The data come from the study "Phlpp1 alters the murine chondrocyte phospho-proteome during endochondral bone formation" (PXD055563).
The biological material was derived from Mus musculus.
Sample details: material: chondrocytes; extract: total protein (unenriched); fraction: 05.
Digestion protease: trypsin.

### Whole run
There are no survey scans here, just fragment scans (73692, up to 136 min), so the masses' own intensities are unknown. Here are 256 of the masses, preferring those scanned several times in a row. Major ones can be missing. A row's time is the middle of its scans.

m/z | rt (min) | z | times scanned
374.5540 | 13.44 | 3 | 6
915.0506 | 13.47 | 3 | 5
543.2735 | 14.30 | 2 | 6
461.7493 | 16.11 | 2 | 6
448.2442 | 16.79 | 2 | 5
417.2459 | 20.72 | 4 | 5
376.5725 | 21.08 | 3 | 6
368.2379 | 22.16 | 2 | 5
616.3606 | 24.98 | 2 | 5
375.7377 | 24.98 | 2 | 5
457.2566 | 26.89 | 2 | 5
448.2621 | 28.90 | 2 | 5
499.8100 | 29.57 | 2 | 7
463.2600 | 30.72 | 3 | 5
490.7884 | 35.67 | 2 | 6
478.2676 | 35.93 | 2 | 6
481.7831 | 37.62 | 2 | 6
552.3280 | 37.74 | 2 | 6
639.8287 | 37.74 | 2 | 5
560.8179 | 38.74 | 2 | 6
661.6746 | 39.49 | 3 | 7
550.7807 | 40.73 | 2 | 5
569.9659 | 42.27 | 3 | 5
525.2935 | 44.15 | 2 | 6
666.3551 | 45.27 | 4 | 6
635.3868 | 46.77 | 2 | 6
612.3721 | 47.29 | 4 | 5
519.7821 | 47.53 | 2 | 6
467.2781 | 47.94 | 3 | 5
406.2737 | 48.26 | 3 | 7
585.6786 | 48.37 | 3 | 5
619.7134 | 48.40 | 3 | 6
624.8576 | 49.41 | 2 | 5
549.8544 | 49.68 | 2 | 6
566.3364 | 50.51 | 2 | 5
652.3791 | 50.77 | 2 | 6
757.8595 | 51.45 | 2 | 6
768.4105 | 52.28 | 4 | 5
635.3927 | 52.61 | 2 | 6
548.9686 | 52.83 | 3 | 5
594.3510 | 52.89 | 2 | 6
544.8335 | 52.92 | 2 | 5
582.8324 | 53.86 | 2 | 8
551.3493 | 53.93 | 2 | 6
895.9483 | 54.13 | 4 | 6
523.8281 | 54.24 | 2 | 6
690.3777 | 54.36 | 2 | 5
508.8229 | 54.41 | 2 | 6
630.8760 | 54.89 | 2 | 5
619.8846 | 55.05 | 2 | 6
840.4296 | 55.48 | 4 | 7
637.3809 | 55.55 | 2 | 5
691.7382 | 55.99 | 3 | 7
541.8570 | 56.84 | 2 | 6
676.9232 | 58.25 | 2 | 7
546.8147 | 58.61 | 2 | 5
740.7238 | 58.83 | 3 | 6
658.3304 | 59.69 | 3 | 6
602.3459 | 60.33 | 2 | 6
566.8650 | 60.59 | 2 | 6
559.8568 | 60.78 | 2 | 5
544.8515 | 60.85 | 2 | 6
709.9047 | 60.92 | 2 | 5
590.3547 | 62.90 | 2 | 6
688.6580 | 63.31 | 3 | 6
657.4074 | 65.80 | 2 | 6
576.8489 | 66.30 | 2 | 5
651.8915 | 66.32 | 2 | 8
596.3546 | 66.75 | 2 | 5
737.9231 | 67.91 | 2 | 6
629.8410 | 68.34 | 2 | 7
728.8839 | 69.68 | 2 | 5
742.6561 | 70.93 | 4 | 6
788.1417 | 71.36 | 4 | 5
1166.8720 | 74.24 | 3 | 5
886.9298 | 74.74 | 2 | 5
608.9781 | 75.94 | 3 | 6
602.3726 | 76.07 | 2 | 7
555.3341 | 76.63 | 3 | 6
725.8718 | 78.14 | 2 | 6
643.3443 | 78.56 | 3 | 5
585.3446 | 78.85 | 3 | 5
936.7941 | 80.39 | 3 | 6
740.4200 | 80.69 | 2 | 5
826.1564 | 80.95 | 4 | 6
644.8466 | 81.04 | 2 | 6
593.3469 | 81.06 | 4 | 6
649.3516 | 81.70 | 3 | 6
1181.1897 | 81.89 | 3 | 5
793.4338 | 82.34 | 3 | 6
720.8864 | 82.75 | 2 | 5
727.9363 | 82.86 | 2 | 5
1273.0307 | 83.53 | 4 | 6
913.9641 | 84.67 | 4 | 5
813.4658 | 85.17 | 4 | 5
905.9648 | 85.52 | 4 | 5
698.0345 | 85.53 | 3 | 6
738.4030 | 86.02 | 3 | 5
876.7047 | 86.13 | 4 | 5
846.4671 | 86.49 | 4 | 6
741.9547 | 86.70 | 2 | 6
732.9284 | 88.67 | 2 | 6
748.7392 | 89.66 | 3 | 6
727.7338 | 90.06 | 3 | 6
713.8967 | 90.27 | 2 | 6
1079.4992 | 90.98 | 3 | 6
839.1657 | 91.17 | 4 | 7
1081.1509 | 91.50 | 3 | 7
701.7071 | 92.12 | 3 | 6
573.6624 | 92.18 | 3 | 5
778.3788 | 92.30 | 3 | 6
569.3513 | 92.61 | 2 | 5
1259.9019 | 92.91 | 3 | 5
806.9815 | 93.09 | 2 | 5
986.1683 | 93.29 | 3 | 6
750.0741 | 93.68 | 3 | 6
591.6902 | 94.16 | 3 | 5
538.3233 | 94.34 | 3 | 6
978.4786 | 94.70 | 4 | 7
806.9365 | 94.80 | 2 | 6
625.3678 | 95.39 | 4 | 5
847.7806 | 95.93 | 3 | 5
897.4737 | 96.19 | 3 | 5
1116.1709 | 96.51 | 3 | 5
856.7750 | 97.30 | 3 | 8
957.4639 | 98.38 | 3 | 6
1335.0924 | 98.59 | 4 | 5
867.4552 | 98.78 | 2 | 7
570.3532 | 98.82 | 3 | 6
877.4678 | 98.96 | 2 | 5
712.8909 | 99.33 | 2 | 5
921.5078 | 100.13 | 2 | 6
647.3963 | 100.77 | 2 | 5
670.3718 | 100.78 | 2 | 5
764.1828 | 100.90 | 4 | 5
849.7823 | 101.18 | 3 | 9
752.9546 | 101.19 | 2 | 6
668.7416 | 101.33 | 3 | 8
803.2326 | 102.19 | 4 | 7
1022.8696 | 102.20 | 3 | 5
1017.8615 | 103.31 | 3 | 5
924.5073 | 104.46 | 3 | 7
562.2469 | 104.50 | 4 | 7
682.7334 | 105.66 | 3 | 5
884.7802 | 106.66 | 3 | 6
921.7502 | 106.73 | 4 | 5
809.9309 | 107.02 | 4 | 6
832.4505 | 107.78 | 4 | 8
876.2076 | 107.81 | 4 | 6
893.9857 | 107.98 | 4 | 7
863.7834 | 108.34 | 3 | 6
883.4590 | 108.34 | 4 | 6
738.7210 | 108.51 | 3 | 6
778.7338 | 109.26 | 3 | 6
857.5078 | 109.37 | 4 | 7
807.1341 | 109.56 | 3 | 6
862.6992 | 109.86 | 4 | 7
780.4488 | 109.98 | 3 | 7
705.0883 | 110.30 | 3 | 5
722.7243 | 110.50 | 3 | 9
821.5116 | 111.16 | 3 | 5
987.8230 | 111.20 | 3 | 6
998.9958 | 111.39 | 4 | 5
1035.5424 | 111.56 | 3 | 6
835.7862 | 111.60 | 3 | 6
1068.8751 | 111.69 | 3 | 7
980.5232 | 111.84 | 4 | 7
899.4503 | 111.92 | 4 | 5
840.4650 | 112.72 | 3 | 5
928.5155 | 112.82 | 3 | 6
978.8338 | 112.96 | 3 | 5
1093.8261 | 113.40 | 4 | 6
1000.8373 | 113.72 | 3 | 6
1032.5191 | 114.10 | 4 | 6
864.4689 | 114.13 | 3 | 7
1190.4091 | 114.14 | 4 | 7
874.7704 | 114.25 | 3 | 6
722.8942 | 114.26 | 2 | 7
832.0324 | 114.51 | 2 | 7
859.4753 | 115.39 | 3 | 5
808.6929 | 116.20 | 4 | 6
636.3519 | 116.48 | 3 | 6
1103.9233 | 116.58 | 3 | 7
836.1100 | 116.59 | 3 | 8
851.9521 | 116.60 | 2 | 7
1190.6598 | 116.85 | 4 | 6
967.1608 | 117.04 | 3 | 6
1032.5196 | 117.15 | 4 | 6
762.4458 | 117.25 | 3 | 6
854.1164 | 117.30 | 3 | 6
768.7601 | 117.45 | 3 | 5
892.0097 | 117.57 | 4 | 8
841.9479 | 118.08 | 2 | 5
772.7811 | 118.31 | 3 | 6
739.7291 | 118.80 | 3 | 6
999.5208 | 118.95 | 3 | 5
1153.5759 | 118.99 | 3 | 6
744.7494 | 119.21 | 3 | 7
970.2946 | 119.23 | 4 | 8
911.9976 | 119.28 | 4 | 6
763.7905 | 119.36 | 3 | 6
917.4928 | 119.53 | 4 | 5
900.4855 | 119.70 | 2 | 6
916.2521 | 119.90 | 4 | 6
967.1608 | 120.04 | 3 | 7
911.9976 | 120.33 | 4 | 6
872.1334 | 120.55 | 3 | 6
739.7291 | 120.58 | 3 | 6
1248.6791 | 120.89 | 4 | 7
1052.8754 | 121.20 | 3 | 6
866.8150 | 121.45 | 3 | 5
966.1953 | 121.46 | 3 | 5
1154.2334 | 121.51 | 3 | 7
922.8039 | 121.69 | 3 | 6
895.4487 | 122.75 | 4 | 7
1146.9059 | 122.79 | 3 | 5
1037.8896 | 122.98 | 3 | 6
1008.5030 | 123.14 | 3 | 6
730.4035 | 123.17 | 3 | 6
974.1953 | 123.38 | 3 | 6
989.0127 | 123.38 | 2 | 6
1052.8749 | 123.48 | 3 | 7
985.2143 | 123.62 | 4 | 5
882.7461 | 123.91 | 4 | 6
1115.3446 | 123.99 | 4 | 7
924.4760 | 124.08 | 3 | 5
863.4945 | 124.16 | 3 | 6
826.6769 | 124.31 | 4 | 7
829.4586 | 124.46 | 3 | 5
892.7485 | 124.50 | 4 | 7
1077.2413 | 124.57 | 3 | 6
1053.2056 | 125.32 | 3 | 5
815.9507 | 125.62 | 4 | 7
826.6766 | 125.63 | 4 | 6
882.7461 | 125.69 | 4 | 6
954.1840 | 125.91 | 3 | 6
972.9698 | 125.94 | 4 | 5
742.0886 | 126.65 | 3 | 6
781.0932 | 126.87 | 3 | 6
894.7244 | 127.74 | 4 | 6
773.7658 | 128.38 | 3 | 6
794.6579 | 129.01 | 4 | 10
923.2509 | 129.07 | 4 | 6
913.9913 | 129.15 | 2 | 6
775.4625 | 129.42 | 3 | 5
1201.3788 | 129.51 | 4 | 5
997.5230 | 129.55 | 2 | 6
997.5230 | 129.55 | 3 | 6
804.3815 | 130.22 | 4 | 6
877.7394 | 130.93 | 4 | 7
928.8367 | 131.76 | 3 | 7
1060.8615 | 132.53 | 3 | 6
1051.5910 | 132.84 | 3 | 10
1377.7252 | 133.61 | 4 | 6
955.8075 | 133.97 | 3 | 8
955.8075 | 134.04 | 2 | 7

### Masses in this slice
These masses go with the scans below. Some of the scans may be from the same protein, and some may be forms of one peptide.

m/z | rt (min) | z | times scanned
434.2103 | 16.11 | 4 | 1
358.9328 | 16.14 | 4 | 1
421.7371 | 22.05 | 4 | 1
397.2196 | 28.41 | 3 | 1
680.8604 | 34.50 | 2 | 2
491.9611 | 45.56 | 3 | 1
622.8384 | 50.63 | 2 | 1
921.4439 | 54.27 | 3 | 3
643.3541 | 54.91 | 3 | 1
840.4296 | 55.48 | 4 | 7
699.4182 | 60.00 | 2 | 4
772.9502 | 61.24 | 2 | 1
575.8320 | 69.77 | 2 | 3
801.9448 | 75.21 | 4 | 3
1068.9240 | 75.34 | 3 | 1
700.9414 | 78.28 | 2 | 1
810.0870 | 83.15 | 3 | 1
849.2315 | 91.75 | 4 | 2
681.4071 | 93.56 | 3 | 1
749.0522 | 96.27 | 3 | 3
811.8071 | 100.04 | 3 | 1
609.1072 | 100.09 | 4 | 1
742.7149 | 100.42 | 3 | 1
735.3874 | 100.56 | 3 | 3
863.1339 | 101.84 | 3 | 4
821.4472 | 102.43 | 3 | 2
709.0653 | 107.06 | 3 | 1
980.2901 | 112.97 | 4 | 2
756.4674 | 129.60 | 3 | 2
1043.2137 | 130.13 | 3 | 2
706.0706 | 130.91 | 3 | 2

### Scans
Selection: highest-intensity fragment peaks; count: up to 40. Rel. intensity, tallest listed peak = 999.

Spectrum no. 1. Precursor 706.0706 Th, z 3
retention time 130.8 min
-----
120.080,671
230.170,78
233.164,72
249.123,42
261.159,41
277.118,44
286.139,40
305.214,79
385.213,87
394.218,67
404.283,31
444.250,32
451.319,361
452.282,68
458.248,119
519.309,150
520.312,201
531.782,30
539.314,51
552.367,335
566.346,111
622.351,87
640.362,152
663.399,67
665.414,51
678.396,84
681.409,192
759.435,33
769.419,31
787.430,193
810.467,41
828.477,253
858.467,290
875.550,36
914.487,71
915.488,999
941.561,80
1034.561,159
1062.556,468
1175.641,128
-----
Marked peaks: 451.319 = y1; 552.367 = y2; 681.409 = y3; 828.477 = y4; 941.561 = y5; 452.282 = b1; 539.314 = b2; 640.362 = b3; 787.430 = b4; 858.467 = b5; 915.488 = b6; 1062.556 = b7; 1175.641 = b8; 663.399 = y3-H2O; 810.467 = y4-H2O; 519.309 = y6-NH3++; 622.351 = b3-H2O; 769.419 = b4-H2O; 759.435 = a4; 1034.561 = a7; 233.164 = FL-CO internal; 249.123 = TF internal; 261.159 = FL internal; 277.118 = FE internal; 120.080 = immonium F; 305.214 = tag ion
Best hit: (tmtpro)-FSTFAGFLLFETK(tmtpro) [99%]
Source protein: Complement C1q tumor necrosis factor-related protein 3 (C1qtnf3, Q9ES30)

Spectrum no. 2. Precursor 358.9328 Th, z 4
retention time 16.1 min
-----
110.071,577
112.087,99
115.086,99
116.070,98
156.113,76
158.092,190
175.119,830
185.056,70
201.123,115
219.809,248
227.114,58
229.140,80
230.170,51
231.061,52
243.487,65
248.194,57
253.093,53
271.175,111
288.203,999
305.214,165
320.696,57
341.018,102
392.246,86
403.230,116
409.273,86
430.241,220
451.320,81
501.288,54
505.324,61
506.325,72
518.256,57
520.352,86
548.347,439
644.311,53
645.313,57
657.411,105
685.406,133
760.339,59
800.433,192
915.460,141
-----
Marked peaks: 175.119 = y1; 288.203 = y2; 403.230 = y3; 518.256 = y4; 392.246 = b1; 548.347 = b2; 685.406 = b3; 229.140 = b3+++; 800.433 = b4; 915.460 = b5; 158.092 = y1-NH3; 271.175 = y2-NH3; 520.352 = a2; 657.411 = a3; 231.061 = DD internal; 253.093 = HD internal; 110.071 = immonium H; 112.087 = immonium R-NH3; 305.214 = tag ion
Best hit: (tmtpro)-SRHDDDDIR [99%]
Source protein: C-type mannose receptor 2 (Mrc2, Q64449)

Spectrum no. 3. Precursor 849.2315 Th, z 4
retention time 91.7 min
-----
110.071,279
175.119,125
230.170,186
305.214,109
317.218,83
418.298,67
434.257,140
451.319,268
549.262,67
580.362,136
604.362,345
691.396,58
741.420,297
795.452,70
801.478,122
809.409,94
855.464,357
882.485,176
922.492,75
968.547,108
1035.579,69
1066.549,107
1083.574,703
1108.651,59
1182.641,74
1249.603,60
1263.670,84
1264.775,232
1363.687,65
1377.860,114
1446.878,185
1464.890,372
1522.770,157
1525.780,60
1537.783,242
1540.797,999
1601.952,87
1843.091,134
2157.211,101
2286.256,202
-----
Marked peaks: 451.319 = y1; 580.362 = y2; 795.452 = y4; 882.485 = y5; 1108.651 = y7; 418.298 = b1; 1264.775 = b6; 1377.860 = b7; 1464.890 = b8; 1601.952 = b9; 801.478 = b9++; 1843.091 = b11; 2157.211 = b14; 2286.256 = b15; 691.396 = y3-NH3; 1446.878 = b8-H2O; 110.071 = immonium H; 305.214 = tag ion
Best hit: (tmtpro)-LK(tmtpro)EGLDISHLQGQEELLSSQEK(tmtpro) [99%]
Source protein: Solute carrier family 12 member 2 (Slc12a2, P55012)

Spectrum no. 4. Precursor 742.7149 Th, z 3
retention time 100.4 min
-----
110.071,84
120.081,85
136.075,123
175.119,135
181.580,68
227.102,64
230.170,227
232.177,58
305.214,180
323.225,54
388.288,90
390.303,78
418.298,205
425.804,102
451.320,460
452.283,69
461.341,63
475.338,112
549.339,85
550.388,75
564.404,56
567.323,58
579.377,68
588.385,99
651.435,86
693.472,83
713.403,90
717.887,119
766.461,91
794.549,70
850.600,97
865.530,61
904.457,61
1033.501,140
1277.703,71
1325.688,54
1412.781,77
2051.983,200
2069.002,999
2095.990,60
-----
Marked peaks: no assignments
Best hit: no reliable match

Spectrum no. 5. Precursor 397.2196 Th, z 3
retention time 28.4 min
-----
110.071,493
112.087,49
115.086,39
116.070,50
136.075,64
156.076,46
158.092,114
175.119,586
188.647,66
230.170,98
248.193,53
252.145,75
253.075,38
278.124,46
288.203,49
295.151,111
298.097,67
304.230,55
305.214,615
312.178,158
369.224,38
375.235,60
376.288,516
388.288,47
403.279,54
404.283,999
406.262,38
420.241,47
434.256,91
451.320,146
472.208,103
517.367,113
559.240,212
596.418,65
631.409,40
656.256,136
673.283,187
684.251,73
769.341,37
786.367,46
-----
Marked peaks: 175.119 = y1; 312.178 = y2; 472.208 = y3; 559.240 = y4; 673.283 = y5; 786.367 = y6; 404.283 = b1; 517.367 = b2; 631.409 = b3; 158.092 = y1-NH3; 295.151 = y2-NH3; 656.256 = y5-NH3; 769.341 = y6-NH3; 376.288 = a1; 298.097 = C(cam)H internal; 110.071 = immonium H; 112.087 = immonium R-NH3; 305.214 = tag ion
Best hit: (tmtpro)-VINSC(cam)HR [99%]
Source protein: T-complex protein 1 subunit epsilon (Cct5, P80316)

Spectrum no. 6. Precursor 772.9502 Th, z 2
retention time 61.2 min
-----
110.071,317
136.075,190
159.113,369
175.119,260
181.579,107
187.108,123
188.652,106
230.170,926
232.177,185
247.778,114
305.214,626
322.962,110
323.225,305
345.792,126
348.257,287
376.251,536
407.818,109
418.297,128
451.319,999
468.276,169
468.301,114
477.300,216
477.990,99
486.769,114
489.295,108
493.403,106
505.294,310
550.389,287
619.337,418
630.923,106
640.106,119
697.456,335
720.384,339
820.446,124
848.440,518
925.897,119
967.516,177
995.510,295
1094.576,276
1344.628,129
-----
Marked peaks: 451.319 = y1; 550.389 = y2; 697.456 = y3; 376.251 = b1; 505.294 = b2; 619.337 = b3; 720.384 = b4; 848.440 = b5; 995.510 = b6; 1094.576 = b7; 348.257 = a1; 477.300 = a2; 820.446 = a5; 967.516 = a6; 305.214 = tag ion
Best hit: (tmtpro)-AENTQFVK(tmtpro) [99%]
Source protein: Heme oxygenase 2 (Hmox2, O70252)

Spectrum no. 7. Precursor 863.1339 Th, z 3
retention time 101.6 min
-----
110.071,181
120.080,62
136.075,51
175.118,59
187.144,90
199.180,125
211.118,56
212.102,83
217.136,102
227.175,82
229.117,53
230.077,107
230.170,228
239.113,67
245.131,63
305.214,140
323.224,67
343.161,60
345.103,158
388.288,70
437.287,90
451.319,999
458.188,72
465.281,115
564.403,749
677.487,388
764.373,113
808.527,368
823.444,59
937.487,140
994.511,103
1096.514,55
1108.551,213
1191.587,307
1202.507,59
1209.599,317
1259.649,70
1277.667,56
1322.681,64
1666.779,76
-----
Marked peaks: 451.319 = y1; 564.403 = y2; 677.487 = y3; 808.527 = y4; 227.175 = b2; 465.281 = b4; 823.444 = b7; 937.487 = b8; 994.511 = b9; 1108.551 = b10; 1209.599 = b11; 1322.681 = b12; 1666.779 = b15; 1191.587 = b11-H2O; 199.180 = a2; 437.287 = a4; 211.118 = TH-CO internal; 212.102 = PN internal; 217.136 = IM-CO internal; 229.117 = LD internal; 230.077 = DN internal; 239.113 = TH internal; 245.131 = IM internal; 343.161 = LDN internal; 345.103 = DND internal; 458.188 = LDND internal; 110.071 = immonium H; 120.080 = immonium F; 305.214 = tag ion
Best hit: IITHPNFNGNTLDNDIMLIK(tmtpro) [99%]
Source protein: Trypsin (P00761, Sus scrofa), a common contaminant

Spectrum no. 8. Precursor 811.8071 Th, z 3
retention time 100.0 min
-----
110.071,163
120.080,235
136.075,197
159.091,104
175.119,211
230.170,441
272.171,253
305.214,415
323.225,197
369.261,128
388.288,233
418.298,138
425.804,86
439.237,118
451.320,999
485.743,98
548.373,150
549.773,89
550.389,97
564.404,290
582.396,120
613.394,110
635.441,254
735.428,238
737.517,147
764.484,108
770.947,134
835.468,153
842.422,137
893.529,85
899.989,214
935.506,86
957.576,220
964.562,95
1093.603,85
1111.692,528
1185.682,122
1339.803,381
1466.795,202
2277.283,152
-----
Marked peaks: 451.320 = y1; 564.404 = y2; 635.441 = y3; 764.484 = y4; 893.529 = y5; 964.562 = y6; 1093.603 = y7; 737.517 = b1; 369.261 = b1++; 425.804 = b2++; 613.394 = b5++; 735.428 = b7++; 770.947 = b8++; 835.468 = b9++; 899.989 = b10++; 935.506 = b11++; 120.080 = immonium F; 305.214 = tag ion
Best hit: (tmtpro)-K(tmtpro)IFDIDEAEEAIK(tmtpro) [99%]
Source protein: Eukaryotic translation initiation factor 2 subunit 2 (Eif2s2, Q99L45)

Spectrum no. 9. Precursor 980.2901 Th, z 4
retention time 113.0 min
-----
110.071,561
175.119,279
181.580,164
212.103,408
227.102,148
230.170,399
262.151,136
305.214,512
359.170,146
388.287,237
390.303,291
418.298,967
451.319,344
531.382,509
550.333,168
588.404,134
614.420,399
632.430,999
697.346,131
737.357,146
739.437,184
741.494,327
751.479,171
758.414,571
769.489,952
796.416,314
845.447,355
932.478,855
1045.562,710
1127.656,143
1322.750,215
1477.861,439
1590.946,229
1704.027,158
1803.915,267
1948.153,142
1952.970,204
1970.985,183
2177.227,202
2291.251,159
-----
Marked peaks: 175.119 = y1; 262.151 = y2; 758.414 = y7; 845.447 = y8; 932.478 = y9; 1045.562 = y10; 1477.861 = y11; 739.437 = y11++; 1590.946 = y12; 1704.027 = y13; 1948.153 = y15; 2177.227 = y17; 418.298 = b1; 531.382 = b2; 632.430 = b3; 769.489 = b4; 1127.656 = b7; 1970.985 = b15; 359.170 = y3-NH3; 614.420 = b3-H2O; 751.479 = b4-H2O; 1952.970 = b15-H2O; 390.303 = a1; 741.494 = a4; 212.103 = PN internal; 110.071 = immonium H; 305.214 = tag ion
Best hit: (tmtpro)-IITHPNFNGNTLDNDIMLIK(tmtpro)LSSPATLNSR [99%]
Source protein: Trypsin (P00761, Sus scrofa), a common contaminant

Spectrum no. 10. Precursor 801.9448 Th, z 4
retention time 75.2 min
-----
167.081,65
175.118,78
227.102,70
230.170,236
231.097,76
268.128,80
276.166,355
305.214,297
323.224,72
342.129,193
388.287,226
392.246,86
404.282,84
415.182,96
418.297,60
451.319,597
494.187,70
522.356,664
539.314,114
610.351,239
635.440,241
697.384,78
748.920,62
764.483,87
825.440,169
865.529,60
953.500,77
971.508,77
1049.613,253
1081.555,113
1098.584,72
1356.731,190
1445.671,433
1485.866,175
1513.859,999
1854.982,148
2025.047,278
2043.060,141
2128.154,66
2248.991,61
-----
Marked peaks: 451.319 = y1; 522.356 = y2; 635.440 = y3; 764.483 = y4; 865.529 = y5; 1049.613 = y7; 392.246 = b1; 539.314 = b2; 610.351 = b3; 697.384 = b4; 825.440 = b5; 953.500 = b6; 1081.555 = b7; 1513.859 = b8; 1854.982 = b11; 971.508 = b12++; 2043.060 = b13; 748.920 = b8-NH3++; 2025.047 = b13-H2O; 1485.866 = a8; 227.102 = PE internal; 231.097 = TE internal; 342.129 = PED internal; 415.182 = PSTE internal; 305.214 = tag ion
Best hit: (tmtpro)-SFASQQQK(tmtpro)PEDSTIPSTELAK(tmtpro) [99%]
Source protein: 26S proteasome non-ATPase regulatory subunit 8 (Psmd8, Q9CX56)

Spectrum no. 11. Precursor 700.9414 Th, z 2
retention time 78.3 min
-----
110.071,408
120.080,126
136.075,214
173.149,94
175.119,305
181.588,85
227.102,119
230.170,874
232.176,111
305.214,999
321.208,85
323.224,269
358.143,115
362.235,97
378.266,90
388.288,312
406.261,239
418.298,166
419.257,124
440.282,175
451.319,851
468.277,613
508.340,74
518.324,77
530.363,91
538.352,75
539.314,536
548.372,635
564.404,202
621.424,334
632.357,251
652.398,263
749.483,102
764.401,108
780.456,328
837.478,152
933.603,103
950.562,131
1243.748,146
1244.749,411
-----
Marked peaks: 451.319 = y1; 564.404 = y2; 621.424 = y3; 749.483 = y4; 933.603 = y6; 468.277 = b1; 539.314 = b2; 652.398 = b3; 780.456 = b4; 837.478 = b5; 950.562 = b6; 440.282 = a1; 136.075 = immonium Y; 305.214 = tag ion
Best hit: (tmtpro)-YAIQGLK(tmtpro) [99%]
Source protein: Matrix metalloproteinase-14 (Mmp14, P53690)

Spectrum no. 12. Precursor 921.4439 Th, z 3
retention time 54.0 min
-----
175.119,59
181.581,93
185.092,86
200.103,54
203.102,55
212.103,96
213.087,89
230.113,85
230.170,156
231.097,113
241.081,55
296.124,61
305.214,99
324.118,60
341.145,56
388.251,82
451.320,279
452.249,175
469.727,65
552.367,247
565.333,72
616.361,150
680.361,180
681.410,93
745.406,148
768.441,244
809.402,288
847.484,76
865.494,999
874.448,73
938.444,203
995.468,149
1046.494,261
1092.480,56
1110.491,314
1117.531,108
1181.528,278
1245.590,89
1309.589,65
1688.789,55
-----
Marked peaks: 451.320 = y1; 552.367 = y2; 681.410 = y3; 768.441 = y4; 865.494 = y5; 452.249 = b1; 565.333 = b2; 680.361 = b3; 809.402 = b4; 938.444 = b5; 995.468 = b6; 1110.491 = b7; 1181.528 = b8; 1309.589 = b9; 847.484 = y5-H2O; 616.361 = b3-CH4SO; 745.406 = b4-CH4SO; 874.448 = b5-CH4SO; 1046.494 = b7-CH4SO; 1092.480 = b7-H2O; 1117.531 = b8-CH4SO; 1245.590 = b9-CH4SO; 185.092 = PS internal; 200.103 = AQ internal; 203.102 = TE-CO internal; 212.103 = QT-H2O internal; 213.087 = TE-H2O internal; 230.113 = QT internal; 231.097 = TE internal; 305.214 = tag ion
Best hit: (tmtpro)-M(ox)LDEEGDAQTEETQPSETK(tmtpro) [99%]
Source protein: Eukaryotic translation initiation factor 2 subunit 2 (Eif2s2, Q99L45)

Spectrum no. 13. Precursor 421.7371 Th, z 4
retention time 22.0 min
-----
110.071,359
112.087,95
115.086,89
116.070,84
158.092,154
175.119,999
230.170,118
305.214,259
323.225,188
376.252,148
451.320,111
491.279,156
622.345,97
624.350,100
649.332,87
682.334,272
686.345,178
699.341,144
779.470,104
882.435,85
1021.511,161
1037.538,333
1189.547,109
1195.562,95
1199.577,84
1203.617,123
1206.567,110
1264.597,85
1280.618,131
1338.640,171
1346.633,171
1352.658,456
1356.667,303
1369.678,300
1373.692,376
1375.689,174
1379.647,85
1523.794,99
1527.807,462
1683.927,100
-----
Marked peaks: 175.119 = y1; 779.470 = y4; 376.252 = b1; 491.279 = b2; 158.092 = y1-NH3; 1683.927 = precursor; 112.087 = immonium R-NH3; 305.214 = tag ion
Best hit: (tmtpro)-ADREEGK(tmtpro)DR [99%]
Source protein: Polyglutamine-binding protein 1 (Pqbp1, Q91VJ5)

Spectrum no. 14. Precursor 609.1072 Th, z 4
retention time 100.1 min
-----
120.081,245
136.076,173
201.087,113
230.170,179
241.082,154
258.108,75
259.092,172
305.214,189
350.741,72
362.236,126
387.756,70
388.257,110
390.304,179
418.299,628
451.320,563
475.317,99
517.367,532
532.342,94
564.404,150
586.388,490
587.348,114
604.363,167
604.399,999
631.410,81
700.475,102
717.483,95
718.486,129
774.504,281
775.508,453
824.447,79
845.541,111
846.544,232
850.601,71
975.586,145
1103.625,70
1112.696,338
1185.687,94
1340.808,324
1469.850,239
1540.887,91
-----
Marked peaks: 451.320 = y1; 564.404 = y2; 850.601 = b2; 1112.696 = b4; 1340.808 = b6; 1469.850 = b7; 1540.887 = b8; 120.081 = immonium F; 305.214 = tag ion
Best hit: (tmtpro)-K(tmtpro)IFDIDEAEEAIK(tmtpro) [95%]
Source protein: Eukaryotic translation initiation factor 2 subunit 2 (Eif2s2, Q99L45)

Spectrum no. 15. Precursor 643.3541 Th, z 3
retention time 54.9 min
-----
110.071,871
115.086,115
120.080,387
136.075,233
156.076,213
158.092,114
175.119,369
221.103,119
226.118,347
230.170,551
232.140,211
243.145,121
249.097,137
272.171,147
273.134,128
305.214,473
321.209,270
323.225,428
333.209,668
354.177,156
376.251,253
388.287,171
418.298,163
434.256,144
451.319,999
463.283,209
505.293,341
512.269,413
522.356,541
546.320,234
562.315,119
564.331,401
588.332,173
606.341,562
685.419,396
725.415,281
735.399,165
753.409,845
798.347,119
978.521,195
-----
Marked peaks: 451.319 = y1; 522.356 = y2; 685.419 = y3; 588.332 = y7++; 376.251 = b1; 505.293 = b2; 606.341 = b3; 753.409 = b4; 978.521 = b6; 735.399 = b4-H2O; 725.415 = a4; 226.118 = PQ internal; 354.177 = PQQ internal; 110.071 = immonium H; 120.080 = immonium F; 136.075 = immonium Y; 305.214 = tag ion
Best hit: (tmtpro)-AETFPQQHYAK(tmtpro) [99%]
Source protein: Sine oculis-binding protein homolog (Sobp, Q0P5V2)

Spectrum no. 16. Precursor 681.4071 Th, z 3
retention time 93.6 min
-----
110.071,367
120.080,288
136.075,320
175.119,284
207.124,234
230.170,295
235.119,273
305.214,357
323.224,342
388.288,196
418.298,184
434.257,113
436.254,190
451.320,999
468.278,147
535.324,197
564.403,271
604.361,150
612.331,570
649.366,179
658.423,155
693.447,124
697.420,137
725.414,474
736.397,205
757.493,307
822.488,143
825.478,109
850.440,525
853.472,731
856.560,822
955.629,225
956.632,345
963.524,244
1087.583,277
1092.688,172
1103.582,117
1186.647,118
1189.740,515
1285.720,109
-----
Marked peaks: 175.119 = y1; 658.423 = y6; 757.493 = y7; 856.560 = y8; 955.629 = y9; 1092.688 = y10; 1189.740 = y11; 468.278 = b1; 612.331 = b3; 725.414 = b4; 853.472 = b5; 1087.583 = b7; 1186.647 = b8; 1285.720 = b9; 697.420 = a4; 825.478 = a5; 207.124 = PH-CO internal; 235.119 = PH internal; 110.071 = immonium H; 136.075 = immonium Y; 305.214 = tag ion
Best hit: (tmtpro)-YSGLQPHVVVLVATVR [99%]
Source protein: C-1-tetrahydrofolate synthase, cytoplasmic (Mthfd1, Q922D8)
Looks chimeric with: (tmtpro)-MVNSNLASVEELK(tmtpro)/3 at m/z 681.39, with 451.320 = y1; 535.324 = b2; 564.403 = y2; 649.366 = b3; 693.447 = y3; 736.397 = b4; 822.488 = y4; 850.440 = b5; 963.524 = b6

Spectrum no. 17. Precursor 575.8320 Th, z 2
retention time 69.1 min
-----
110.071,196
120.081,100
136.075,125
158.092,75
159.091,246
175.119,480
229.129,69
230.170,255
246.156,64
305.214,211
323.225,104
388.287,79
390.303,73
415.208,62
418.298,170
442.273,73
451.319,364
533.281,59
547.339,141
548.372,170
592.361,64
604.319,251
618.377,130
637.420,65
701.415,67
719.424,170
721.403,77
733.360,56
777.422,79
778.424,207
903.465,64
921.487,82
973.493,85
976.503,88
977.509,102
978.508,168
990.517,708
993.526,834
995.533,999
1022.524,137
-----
Marked peaks: 175.119 = y1; 246.156 = y2; 533.281 = y4; 604.319 = y5; 733.360 = y6; 418.298 = b1; 547.339 = b2; 618.377 = b3; 719.424 = b4; 158.092 = y1-NH3; 229.129 = y2-NH3; 415.208 = y3-NH3; 701.415 = b4-H2O; 390.303 = a1; 159.091 = immonium W; 305.214 = tag ion
Best hit: (tmtpro)-IEATWAR [99%]
Source protein: Large ribosomal subunit protein bL17m (Mrpl17, Q9D8P4)
Looks chimeric with: (tmtpro)-STVEGIQASVK(tmtpro)/3 at m/z 576.34, with 451.319 = y1; 592.361 = b3; 637.420 = y3; 721.403 = b4; 778.424 = b5

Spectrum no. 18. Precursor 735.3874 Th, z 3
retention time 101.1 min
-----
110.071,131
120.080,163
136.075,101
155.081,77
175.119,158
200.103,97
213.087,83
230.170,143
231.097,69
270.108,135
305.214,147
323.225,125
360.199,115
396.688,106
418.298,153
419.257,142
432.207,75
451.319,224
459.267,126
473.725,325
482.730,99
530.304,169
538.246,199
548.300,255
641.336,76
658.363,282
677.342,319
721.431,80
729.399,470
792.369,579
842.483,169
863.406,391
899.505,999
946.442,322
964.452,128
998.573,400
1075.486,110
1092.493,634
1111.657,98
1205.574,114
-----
Marked peaks: 175.119 = y1; 360.199 = y3; 459.267 = y4; 530.304 = y5; 658.363 = y6; 729.399 = y7; 842.483 = y8; 899.505 = y9; 998.573 = y10; 1111.657 = y11; 419.257 = b1; 548.300 = b2; 677.342 = b3; 792.369 = b4; 863.406 = b5; 964.452 = b6; 641.336 = y6-NH3; 946.442 = b6-H2O; 1075.486 = b7-H2O; 200.103 = AQ internal; 213.087 = TE-H2O internal; 231.097 = TE internal; 305.214 = tag ion
Best hit: (tmtpro)-NEEDATELVGLAQAVNAR [99%]
Source protein: Ubiquitin-like modifier-activating enzyme 1 (Uba1, Q02053)

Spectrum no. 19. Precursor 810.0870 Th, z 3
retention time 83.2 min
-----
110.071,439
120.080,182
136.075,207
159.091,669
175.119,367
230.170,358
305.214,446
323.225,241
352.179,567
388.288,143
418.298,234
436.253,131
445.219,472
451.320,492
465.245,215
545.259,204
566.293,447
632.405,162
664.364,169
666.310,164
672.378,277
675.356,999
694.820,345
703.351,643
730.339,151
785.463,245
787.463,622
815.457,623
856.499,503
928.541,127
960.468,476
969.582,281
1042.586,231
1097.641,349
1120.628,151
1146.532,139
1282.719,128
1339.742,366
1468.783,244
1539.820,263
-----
Marked peaks: 175.119 = y1; 672.378 = y6; 785.463 = y7; 856.499 = y8; 969.582 = y9; 1097.641 = y11; 1282.719 = y13; 1339.742 = y14; 1468.783 = y15; 1539.820 = y16; 465.245 = b1; 566.293 = b2; 703.351 = b3; 352.179 = b3++; 445.219 = b4++; 960.468 = b5; 545.259 = b6++; 1146.532 = b7; 666.310 = b9++; 694.820 = b10++; 730.339 = b11++; 675.356 = a3; 110.071 = immonium H; 159.091 = immonium W; 305.214 = tag ion
Best hit: (tmtpro)-C(cam)THWAEGGQGALALAQAVQR [99%]
Source protein: C-1-tetrahydrofolate synthase, cytoplasmic (Mthfd1, Q922D8)

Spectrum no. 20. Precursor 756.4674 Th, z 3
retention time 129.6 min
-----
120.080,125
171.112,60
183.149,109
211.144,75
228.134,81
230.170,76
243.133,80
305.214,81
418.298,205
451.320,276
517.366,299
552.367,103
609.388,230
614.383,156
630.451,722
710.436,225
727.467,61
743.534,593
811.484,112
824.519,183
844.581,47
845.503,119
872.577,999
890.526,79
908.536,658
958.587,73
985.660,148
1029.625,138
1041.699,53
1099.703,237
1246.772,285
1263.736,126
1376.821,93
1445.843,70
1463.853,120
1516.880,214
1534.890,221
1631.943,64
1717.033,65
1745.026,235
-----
Marked peaks: 451.320 = y1; 552.367 = y2; 609.388 = y3; 710.436 = y4; 811.484 = y5; 908.536 = y6; 418.298 = b1; 517.366 = b2; 630.451 = b3; 743.534 = b4; 872.577 = b5; 985.660 = b6; 1099.703 = b7; 1246.772 = b8; 890.526 = y6-H2O; 844.581 = a5; 183.149 = LP-CO internal; 211.144 = LP internal; 228.134 = LN internal; 243.133 = LE internal; 120.080 = immonium F; 305.214 = tag ion
Best hit: (tmtpro)-LVLLELNFLPTTGTK(tmtpro) [99%]
Source protein: 26S proteasome non-ATPase regulatory subunit 8 (Psmd8, Q9CX56)

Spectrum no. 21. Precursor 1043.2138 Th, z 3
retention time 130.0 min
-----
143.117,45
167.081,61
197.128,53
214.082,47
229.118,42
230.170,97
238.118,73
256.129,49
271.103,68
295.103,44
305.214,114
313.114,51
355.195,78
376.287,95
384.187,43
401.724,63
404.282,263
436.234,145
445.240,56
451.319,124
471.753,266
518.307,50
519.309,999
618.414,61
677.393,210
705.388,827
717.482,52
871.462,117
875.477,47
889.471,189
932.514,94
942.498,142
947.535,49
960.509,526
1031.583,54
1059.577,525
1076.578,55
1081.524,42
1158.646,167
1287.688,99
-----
Marked peaks: 1081.524 = y9; 618.414 = b3; 717.482 = b4; 947.535 = b6; 1076.578 = b7; 305.214 = tag ion
Best hit: (tmtpro)-LSIVDDEATLNGMGLVITQALSEYNR isolated at M+1 [40%] / (tmtpro)-LSIVDDEATLN(deam)GMGLVITQALSEYNR [20%] / none of these [40%]
Either deamidation, or the instrument picked a heavier isotope.
Source protein: Armadillo-like helical domain-containing protein 3 (Armh3, Q6PD19), if the peptide is right

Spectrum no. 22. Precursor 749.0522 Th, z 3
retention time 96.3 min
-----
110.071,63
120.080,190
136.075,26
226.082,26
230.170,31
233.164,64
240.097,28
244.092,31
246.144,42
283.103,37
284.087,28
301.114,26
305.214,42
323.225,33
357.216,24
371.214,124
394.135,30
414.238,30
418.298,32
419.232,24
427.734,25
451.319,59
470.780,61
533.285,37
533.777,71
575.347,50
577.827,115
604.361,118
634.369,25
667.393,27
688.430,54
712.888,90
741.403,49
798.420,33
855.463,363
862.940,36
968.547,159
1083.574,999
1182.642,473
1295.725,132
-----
Marked peaks: 246.144 = y2; 418.298 = b1; 604.361 = b3; 371.214 = b4++; 855.463 = b5; 968.547 = b6; 1083.574 = b7; 1182.642 = b8; 1295.725 = b9; 712.888 = b10++; 741.403 = b11++; 798.420 = b12++; 862.940 = b13++; 419.232 = b5-H2O++; 533.285 = b7-H2O++; 533.777 = b7-NH3++; 226.082 = NE-H2O internal; 244.092 = NE internal; 283.103 = EGN-H2O internal; 301.114 = EGN internal; 110.071 = immonium H; 120.080 = immonium F; 305.214 = tag ion
Best hit: (tmtpro)-LGEHNIDVLEGNEQFIN [99%]
Source protein: Trypsin (P00761, Sus scrofa), a common contaminant

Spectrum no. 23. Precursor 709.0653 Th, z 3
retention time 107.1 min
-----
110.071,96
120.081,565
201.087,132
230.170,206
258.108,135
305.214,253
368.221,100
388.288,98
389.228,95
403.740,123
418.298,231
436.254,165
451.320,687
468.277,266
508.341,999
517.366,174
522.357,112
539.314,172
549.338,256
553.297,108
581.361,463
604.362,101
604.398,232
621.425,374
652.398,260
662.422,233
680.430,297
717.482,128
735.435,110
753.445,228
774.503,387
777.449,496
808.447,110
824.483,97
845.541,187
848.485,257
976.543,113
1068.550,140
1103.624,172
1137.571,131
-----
Marked peaks: 451.320 = y1; 508.341 = y2; 621.425 = y3; 436.254 = b1; 549.338 = b2; 662.422 = b3; 777.449 = b4; 848.485 = b5; 976.543 = b6; 604.398 = y3-NH3; 201.087 = EA internal; 258.108 = QE internal; 305.214 = tag ion
Best hit: (tmtpro)-MLIDAQEAAEQLGK(tmtpro) [99%]
Source protein: Isoform 2 of Rap1 GTPase-GDP dissociation stimulator 1 (Rap1gds1, E9Q912-2)
Looks chimeric with: (tmtpro)-SFLTAEDC(cam)FELGK(tmtpro)/3 at m/z 709.04, with 539.314 = b2; 652.398 = b3; 753.445 = b4; 824.483 = b5; 1068.550 = b7

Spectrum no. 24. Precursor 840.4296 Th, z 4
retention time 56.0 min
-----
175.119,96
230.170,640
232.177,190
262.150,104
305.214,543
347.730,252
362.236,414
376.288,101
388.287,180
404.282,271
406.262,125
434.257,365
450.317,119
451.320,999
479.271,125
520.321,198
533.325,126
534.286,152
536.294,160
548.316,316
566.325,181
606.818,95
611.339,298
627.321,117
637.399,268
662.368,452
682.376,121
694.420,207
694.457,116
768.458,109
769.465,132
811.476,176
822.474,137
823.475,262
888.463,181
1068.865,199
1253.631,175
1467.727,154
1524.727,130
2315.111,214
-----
Marked peaks: 451.320 = y1; 694.457 = y3; 347.730 = y3++; 534.286 = y6++; 1253.631 = y8; 627.321 = y8++; 1467.727 = y10; 434.257 = b1; 533.325 = b2; 662.368 = b3; 888.463 = b5; 406.262 = a1; 305.214 = tag ion
Best hit: (tmtpro)-EVEPEPTEEK(tmtpro)DVDADEEDSRK(tmtpro) [90%]
Source protein: Eukaryotic translation initiation factor 2 subunit 2 (Eif2s2, Q99L45)

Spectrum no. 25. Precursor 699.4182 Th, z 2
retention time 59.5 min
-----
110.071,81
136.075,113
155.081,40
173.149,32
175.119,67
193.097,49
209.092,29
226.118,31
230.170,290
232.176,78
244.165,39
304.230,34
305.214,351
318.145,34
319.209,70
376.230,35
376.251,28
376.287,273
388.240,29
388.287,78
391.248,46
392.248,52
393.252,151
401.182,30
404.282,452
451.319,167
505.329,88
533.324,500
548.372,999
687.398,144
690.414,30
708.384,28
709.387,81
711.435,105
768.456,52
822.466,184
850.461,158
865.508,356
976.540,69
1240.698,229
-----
Marked peaks: 451.319 = y1; 548.372 = y2; 711.435 = y3; 768.456 = y4; 865.508 = y5; 404.282 = b1; 533.324 = b2; 687.398 = b4; 850.461 = b5; 976.540 = y6-H2O; 376.287 = a1; 505.329 = a2; 822.466 = a5; 690.414 = precursor-H2O++; 155.081 = PG internal; 318.145 = PGY internal; 136.075 = immonium Y; 305.214 = tag ion
Best hit: (tmtpro)-VEPGYPK(tmtpro) [99%]
Source protein: Matrix metalloproteinase-14 (Mmp14, P53690)

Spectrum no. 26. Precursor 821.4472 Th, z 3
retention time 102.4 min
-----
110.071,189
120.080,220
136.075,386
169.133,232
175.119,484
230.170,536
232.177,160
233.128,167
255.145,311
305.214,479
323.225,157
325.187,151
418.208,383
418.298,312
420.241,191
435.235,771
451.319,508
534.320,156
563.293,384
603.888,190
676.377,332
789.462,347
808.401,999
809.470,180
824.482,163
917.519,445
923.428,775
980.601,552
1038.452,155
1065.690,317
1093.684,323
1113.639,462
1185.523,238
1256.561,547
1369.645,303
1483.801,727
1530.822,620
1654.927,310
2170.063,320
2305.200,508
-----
Marked peaks: 175.119 = y1; 435.235 = y3; 808.401 = y6; 923.428 = y7; 1038.452 = y8; 1185.523 = y9; 1256.561 = y10; 1369.645 = y11; 980.601 = b3; 1093.684 = b4; 603.888 = b5++; 1654.927 = b9; 418.208 = y3-NH3; 1065.690 = a4; 120.080 = immonium F; 136.075 = immonium Y; 305.214 = tag ion
Best hit: (tmtpro)-K(tmtpro)ENIIAFDDMIEPYR [99%]
Source protein: Solute carrier family 12 member 2 (Slc12a2, P55012)
Looks chimeric with: (tmtpro)-LYVELHRGEEPGQDQDPVQLLSGFPR/4 at m/z 821.68, with 563.293 = y5; 676.377 = y6; 789.462 = y7; 809.470 = b4; 917.519 = y8; 1113.639 = y10; 1530.822 = b10

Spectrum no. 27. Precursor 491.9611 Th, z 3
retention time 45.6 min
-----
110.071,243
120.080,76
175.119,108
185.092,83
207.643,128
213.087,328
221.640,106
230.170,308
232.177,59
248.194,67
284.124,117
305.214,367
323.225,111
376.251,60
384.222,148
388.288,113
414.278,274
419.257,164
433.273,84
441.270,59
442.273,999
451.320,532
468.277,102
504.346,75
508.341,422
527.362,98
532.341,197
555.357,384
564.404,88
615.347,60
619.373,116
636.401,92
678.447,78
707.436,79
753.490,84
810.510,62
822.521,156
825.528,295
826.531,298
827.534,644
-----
Marked peaks: 451.320 = y1; 508.341 = y2; 636.401 = y3; 707.436 = y4; 442.273 = b1; 221.640 = b1++; 555.357 = b2; 384.222 = b4++; 619.373 = y3-NH3; 414.278 = a1; 527.362 = a2; 185.092 = PD-CO internal; 213.087 = PD internal; 284.124 = PDA internal; 110.071 = immonium H; 305.214 = tag ion
Best hit: (tmtpro)-HLPDAQGK(tmtpro) [99%]
Source protein: Zinc finger protein 830 (Znf830, Q8R1N0)

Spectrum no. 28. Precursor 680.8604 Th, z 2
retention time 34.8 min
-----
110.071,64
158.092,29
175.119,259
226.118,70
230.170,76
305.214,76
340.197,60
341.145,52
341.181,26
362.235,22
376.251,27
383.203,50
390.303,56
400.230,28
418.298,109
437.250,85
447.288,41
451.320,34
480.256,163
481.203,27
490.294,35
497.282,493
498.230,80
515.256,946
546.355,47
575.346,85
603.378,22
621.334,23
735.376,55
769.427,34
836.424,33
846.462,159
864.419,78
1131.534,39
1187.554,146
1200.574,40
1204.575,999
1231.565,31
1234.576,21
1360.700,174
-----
Marked peaks: 175.119 = y1; 515.256 = y4; 418.298 = b1; 546.355 = b2; 603.378 = b3; 846.462 = b5; 158.092 = y1-NH3; 498.230 = y4-NH3; 390.303 = a1; 341.145 = QDP internal; 305.214 = tag ion
Best hit: (tmtpro)-IQGQDPQDR [99%]
Source protein: C-type mannose receptor 2 (Mrc2, Q64449)

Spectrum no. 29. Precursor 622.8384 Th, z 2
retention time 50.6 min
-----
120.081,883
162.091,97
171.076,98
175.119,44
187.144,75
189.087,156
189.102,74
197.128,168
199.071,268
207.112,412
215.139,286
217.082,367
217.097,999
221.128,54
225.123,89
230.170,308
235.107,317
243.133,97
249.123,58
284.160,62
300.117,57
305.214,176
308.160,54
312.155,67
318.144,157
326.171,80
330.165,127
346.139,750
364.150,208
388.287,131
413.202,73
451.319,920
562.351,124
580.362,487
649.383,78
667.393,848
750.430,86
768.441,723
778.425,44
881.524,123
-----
Marked peaks: 451.319 = y1; 580.362 = y2; 667.393 = y3; 768.441 = y4; 881.524 = y5; 235.107 = b2; 364.150 = b3; 562.351 = y2-H2O; 649.383 = y3-H2O; 750.430 = y4-H2O; 217.097 = b2-H2O; 346.139 = b3-H2O; 207.112 = a2; 171.076 = TS-H2O internal; 187.144 = LT-CO internal; 189.087 = TS internal; 197.128 = LT-H2O internal; 199.071 = SE-H2O internal; 215.139 = LT internal; 217.082 = SE internal; 225.123 = EL-H2O internal; 243.133 = EL internal; 312.155 = SEL-H2O internal; 330.165 = SEL internal; 120.081 = immonium F; 305.214 = tag ion
Best hit: FSELTSEK(tmtpro) [99%]
Source protein: T-complex protein 1 subunit epsilon (Cct5, P80316)

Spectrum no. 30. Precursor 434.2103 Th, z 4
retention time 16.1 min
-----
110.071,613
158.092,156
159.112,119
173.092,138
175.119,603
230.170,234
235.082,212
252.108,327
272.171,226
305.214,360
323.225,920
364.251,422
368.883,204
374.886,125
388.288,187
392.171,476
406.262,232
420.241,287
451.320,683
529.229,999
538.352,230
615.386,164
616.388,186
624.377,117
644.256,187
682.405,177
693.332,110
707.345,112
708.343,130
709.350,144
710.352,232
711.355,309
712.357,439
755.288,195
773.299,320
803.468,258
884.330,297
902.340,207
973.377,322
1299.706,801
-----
Marked peaks: 175.119 = y1; 392.171 = y3; 529.229 = y4; 644.256 = y5; 773.299 = y6; 902.340 = y7; 973.377 = y8; 158.092 = y1-NH3; 755.288 = y6-H2O; 884.330 = y7-H2O; 110.071 = immonium H; 305.214 = tag ion
Best hit: (tmtpro)-LSQGAAEEDHGC(cam)R [99%]
Source protein: C-type mannose receptor 2 (Mrc2, Q64449)

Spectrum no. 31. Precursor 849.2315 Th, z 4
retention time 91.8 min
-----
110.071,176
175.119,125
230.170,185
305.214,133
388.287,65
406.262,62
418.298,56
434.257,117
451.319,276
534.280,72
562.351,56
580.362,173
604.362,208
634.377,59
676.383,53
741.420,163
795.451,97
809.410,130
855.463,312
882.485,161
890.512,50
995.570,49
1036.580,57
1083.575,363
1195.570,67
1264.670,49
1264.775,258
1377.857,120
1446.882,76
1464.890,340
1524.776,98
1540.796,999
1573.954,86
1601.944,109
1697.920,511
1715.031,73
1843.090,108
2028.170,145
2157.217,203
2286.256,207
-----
The same precursor as scan 3 and at about the same time. Recurring here: scan 3's b9, b11, b14, b15, y1, y2, y4 and y5.
Marked peaks: 451.319 = y1; 580.362 = y2; 795.451 = y4; 882.485 = y5; 995.570 = y6; 418.298 = b1; 1264.775 = b6; 1377.857 = b7; 1464.890 = b8; 1601.944 = b9; 1715.031 = b10; 1843.090 = b11; 2028.170 = b13; 2157.217 = b14; 2286.256 = b15; 562.351 = y2-H2O; 1446.882 = b8-H2O; 1573.954 = a9; 110.071 = immonium H; 305.214 = tag ion
Best hit: (tmtpro)-LK(tmtpro)EGLDISHLQGQEELLSSQEK(tmtpro) [99%]
Source protein: Solute carrier family 12 member 2 (Slc12a2, P55012)

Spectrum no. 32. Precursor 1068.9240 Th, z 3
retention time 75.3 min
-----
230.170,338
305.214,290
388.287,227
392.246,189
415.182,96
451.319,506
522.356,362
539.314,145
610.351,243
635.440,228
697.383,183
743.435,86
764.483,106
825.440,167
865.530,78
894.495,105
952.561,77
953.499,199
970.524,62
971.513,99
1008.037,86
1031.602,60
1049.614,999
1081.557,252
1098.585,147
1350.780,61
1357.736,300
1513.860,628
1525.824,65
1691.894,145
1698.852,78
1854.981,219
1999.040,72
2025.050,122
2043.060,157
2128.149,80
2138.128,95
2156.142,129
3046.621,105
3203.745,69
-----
Same neutral mass as scan 10, in a different charge state and at about the same time. Shared peaks include scan 10's b12++, b13, y1, y2, y3, y4, y5 and y7.
Marked peaks: 451.319 = y1; 522.356 = y2; 635.440 = y3; 764.483 = y4; 865.530 = y5; 952.561 = y6; 1049.614 = y7; 1350.780 = y10; 1691.894 = y13; 392.246 = b1; 539.314 = b2; 610.351 = b3; 697.383 = b4; 825.440 = b5; 953.499 = b6; 1081.557 = b7; 1513.860 = b8; 1854.981 = b11; 971.513 = b12++; 2043.060 = b13; 2156.142 = b14; 1031.602 = y7-H2O; 2025.050 = b13-H2O; 2138.128 = b14-H2O; 2128.149 = a14; 415.182 = PSTE internal; 305.214 = tag ion
Best hit: (tmtpro)-SFASQQQK(tmtpro)PEDSTIPSTELAK(tmtpro) [99%]
Source protein: 26S proteasome non-ATPase regulatory subunit 8 (Psmd8, Q9CX56)

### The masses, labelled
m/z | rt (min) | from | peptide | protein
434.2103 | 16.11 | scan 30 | (tmtpro)-LSQGAAEEDHGC(cam)R | Mrc2
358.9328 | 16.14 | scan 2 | (tmtpro)-SRHDDDDIR | Mrc2
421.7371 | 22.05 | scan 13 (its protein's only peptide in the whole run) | (tmtpro)-ADREEGK(tmtpro)DR | Pqbp1 (rests on one peptide)
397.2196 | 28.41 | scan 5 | (tmtpro)-VINSC(cam)HR | Cct5
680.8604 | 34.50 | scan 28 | (tmtpro)-IQGQDPQDR | Mrc2
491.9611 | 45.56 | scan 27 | (tmtpro)-HLPDAQGK(tmtpro) | Znf830
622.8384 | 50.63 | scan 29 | FSELTSEK(tmtpro) | Cct5
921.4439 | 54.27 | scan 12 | (tmtpro)-M(ox)LDEEGDAQTEETQPSETK(tmtpro) | Eif2s2
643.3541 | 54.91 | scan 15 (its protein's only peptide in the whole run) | (tmtpro)-AETFPQQHYAK(tmtpro) | Sobp (rests on one peptide)
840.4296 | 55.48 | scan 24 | (tmtpro)-EVEPEPTEEK(tmtpro)DVDADEEDSRK(tmtpro) | Eif2s2
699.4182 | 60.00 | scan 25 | (tmtpro)-VEPGYPK(tmtpro) | Mmp14
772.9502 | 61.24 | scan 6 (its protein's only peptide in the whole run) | (tmtpro)-AENTQFVK(tmtpro) | Hmox2 (rests on one peptide)
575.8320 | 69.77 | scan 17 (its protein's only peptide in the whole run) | (tmtpro)-IEATWAR | Mrpl17 (rests on one peptide)
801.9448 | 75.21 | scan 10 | (tmtpro)-SFASQQQK(tmtpro)PEDSTIPSTELAK(tmtpro) | Psmd8
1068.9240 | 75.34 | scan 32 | (tmtpro)-SFASQQQK(tmtpro)PEDSTIPSTELAK(tmtpro) | Psmd8
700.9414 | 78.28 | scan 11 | (tmtpro)-YAIQGLK(tmtpro) | Mmp14
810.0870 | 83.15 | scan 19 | (tmtpro)-C(cam)THWAEGGQGALALAQAVQR | Mthfd1
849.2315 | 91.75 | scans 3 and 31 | (tmtpro)-LK(tmtpro)EGLDISHLQGQEELLSSQEK(tmtpro) | Slc12a2
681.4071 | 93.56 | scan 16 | (tmtpro)-YSGLQPHVVVLVATVR | Mthfd1
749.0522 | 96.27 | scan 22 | (tmtpro)-LGEHNIDVLEGNEQFIN | Trypsin (P00761) of Sus scrofa, a contaminant
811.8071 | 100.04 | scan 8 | (tmtpro)-K(tmtpro)IFDIDEAEEAIK(tmtpro) | Eif2s2
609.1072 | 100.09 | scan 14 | (tmtpro)-K(tmtpro)IFDIDEAEEAIK(tmtpro) | Eif2s2
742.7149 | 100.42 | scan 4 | unknown | -
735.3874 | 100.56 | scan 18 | (tmtpro)-NEEDATELVGLAQAVNAR | Uba1
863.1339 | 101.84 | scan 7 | IITHPNFNGNTLDNDIMLIK(tmtpro) | Trypsin (P00761) of Sus scrofa, a contaminant
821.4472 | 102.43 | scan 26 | (tmtpro)-K(tmtpro)ENIIAFDDMIEPYR | Slc12a2
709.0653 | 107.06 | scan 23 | (tmtpro)-MLIDAQEAAEQLGK(tmtpro) | Rap1gds1
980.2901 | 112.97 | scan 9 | (tmtpro)-IITHPNFNGNTLDNDIMLIK(tmtpro)LSSPATLNSR | Trypsin (P00761) of Sus scrofa, a contaminant
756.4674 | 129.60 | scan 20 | (tmtpro)-LVLLELNFLPTTGTK(tmtpro) | Psmd8
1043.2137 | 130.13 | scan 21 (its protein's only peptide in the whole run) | (tmtpro)-LSIVDDEATLNGMGLVITQALSEYNR isolated at M+1 (only a guess) | Armh3, if the peptide is right (rests on one peptide)
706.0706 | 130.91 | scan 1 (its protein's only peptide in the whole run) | (tmtpro)-FSTFAGFLLFETK(tmtpro) | C1qtnf3 (rests on one peptide)

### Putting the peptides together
- Scans 2, 28 and 30: 3 peptides of C-type mannose receptor 2 (Mrc2, Q64449). These scans cover residues 509-521, 774-782 and 985-993 of its 1479 residues.
- Scans 3, 26 and 31: 2 peptides of Solute carrier family 12 member 2 (Slc12a2, P55012). These scans cover residues 915-936 and 1091-1105 of its 1205 residues.
- Scans 5 and 29: 2 peptides of T-complex protein 1 subunit epsilon (Cct5, P80316). These scans cover residues 177-183 and 345-352 of its 541 residues.
- Scans 7, 9 and 22: 3 peptides of Trypsin (P00761, Sus scrofa), a common contaminant. These scans cover residues 58-74 and 78-107 of its 231 residues.
- Scans 8, 12, 14 and 24: 3 peptides of Eukaryotic translation initiation factor 2 subunit 2 (Eif2s2, Q99L45). These scans cover residues 24-63 and 87-99 of its 331 residues.
- Scans 10, 20 and 32: 2 peptides of 26S proteasome non-ATPase regulatory subunit 8 (Psmd8, Q9CX56). These scans cover residues 124-138 and 320-340 of its 353 residues.
- Scans 11 and 25: 2 peptides of Matrix metalloproteinase-14 (Mmp14, P53690). These scans cover residues 112-118 and 493-499 of its 582 residues.
- Scans 16 and 19: 2 peptides of C-1-tetrahydrofolate synthase, cytoplasmic (Mthfd1, Q922D8). These scans cover residues 687-702 and 785-804 of its 935 residues.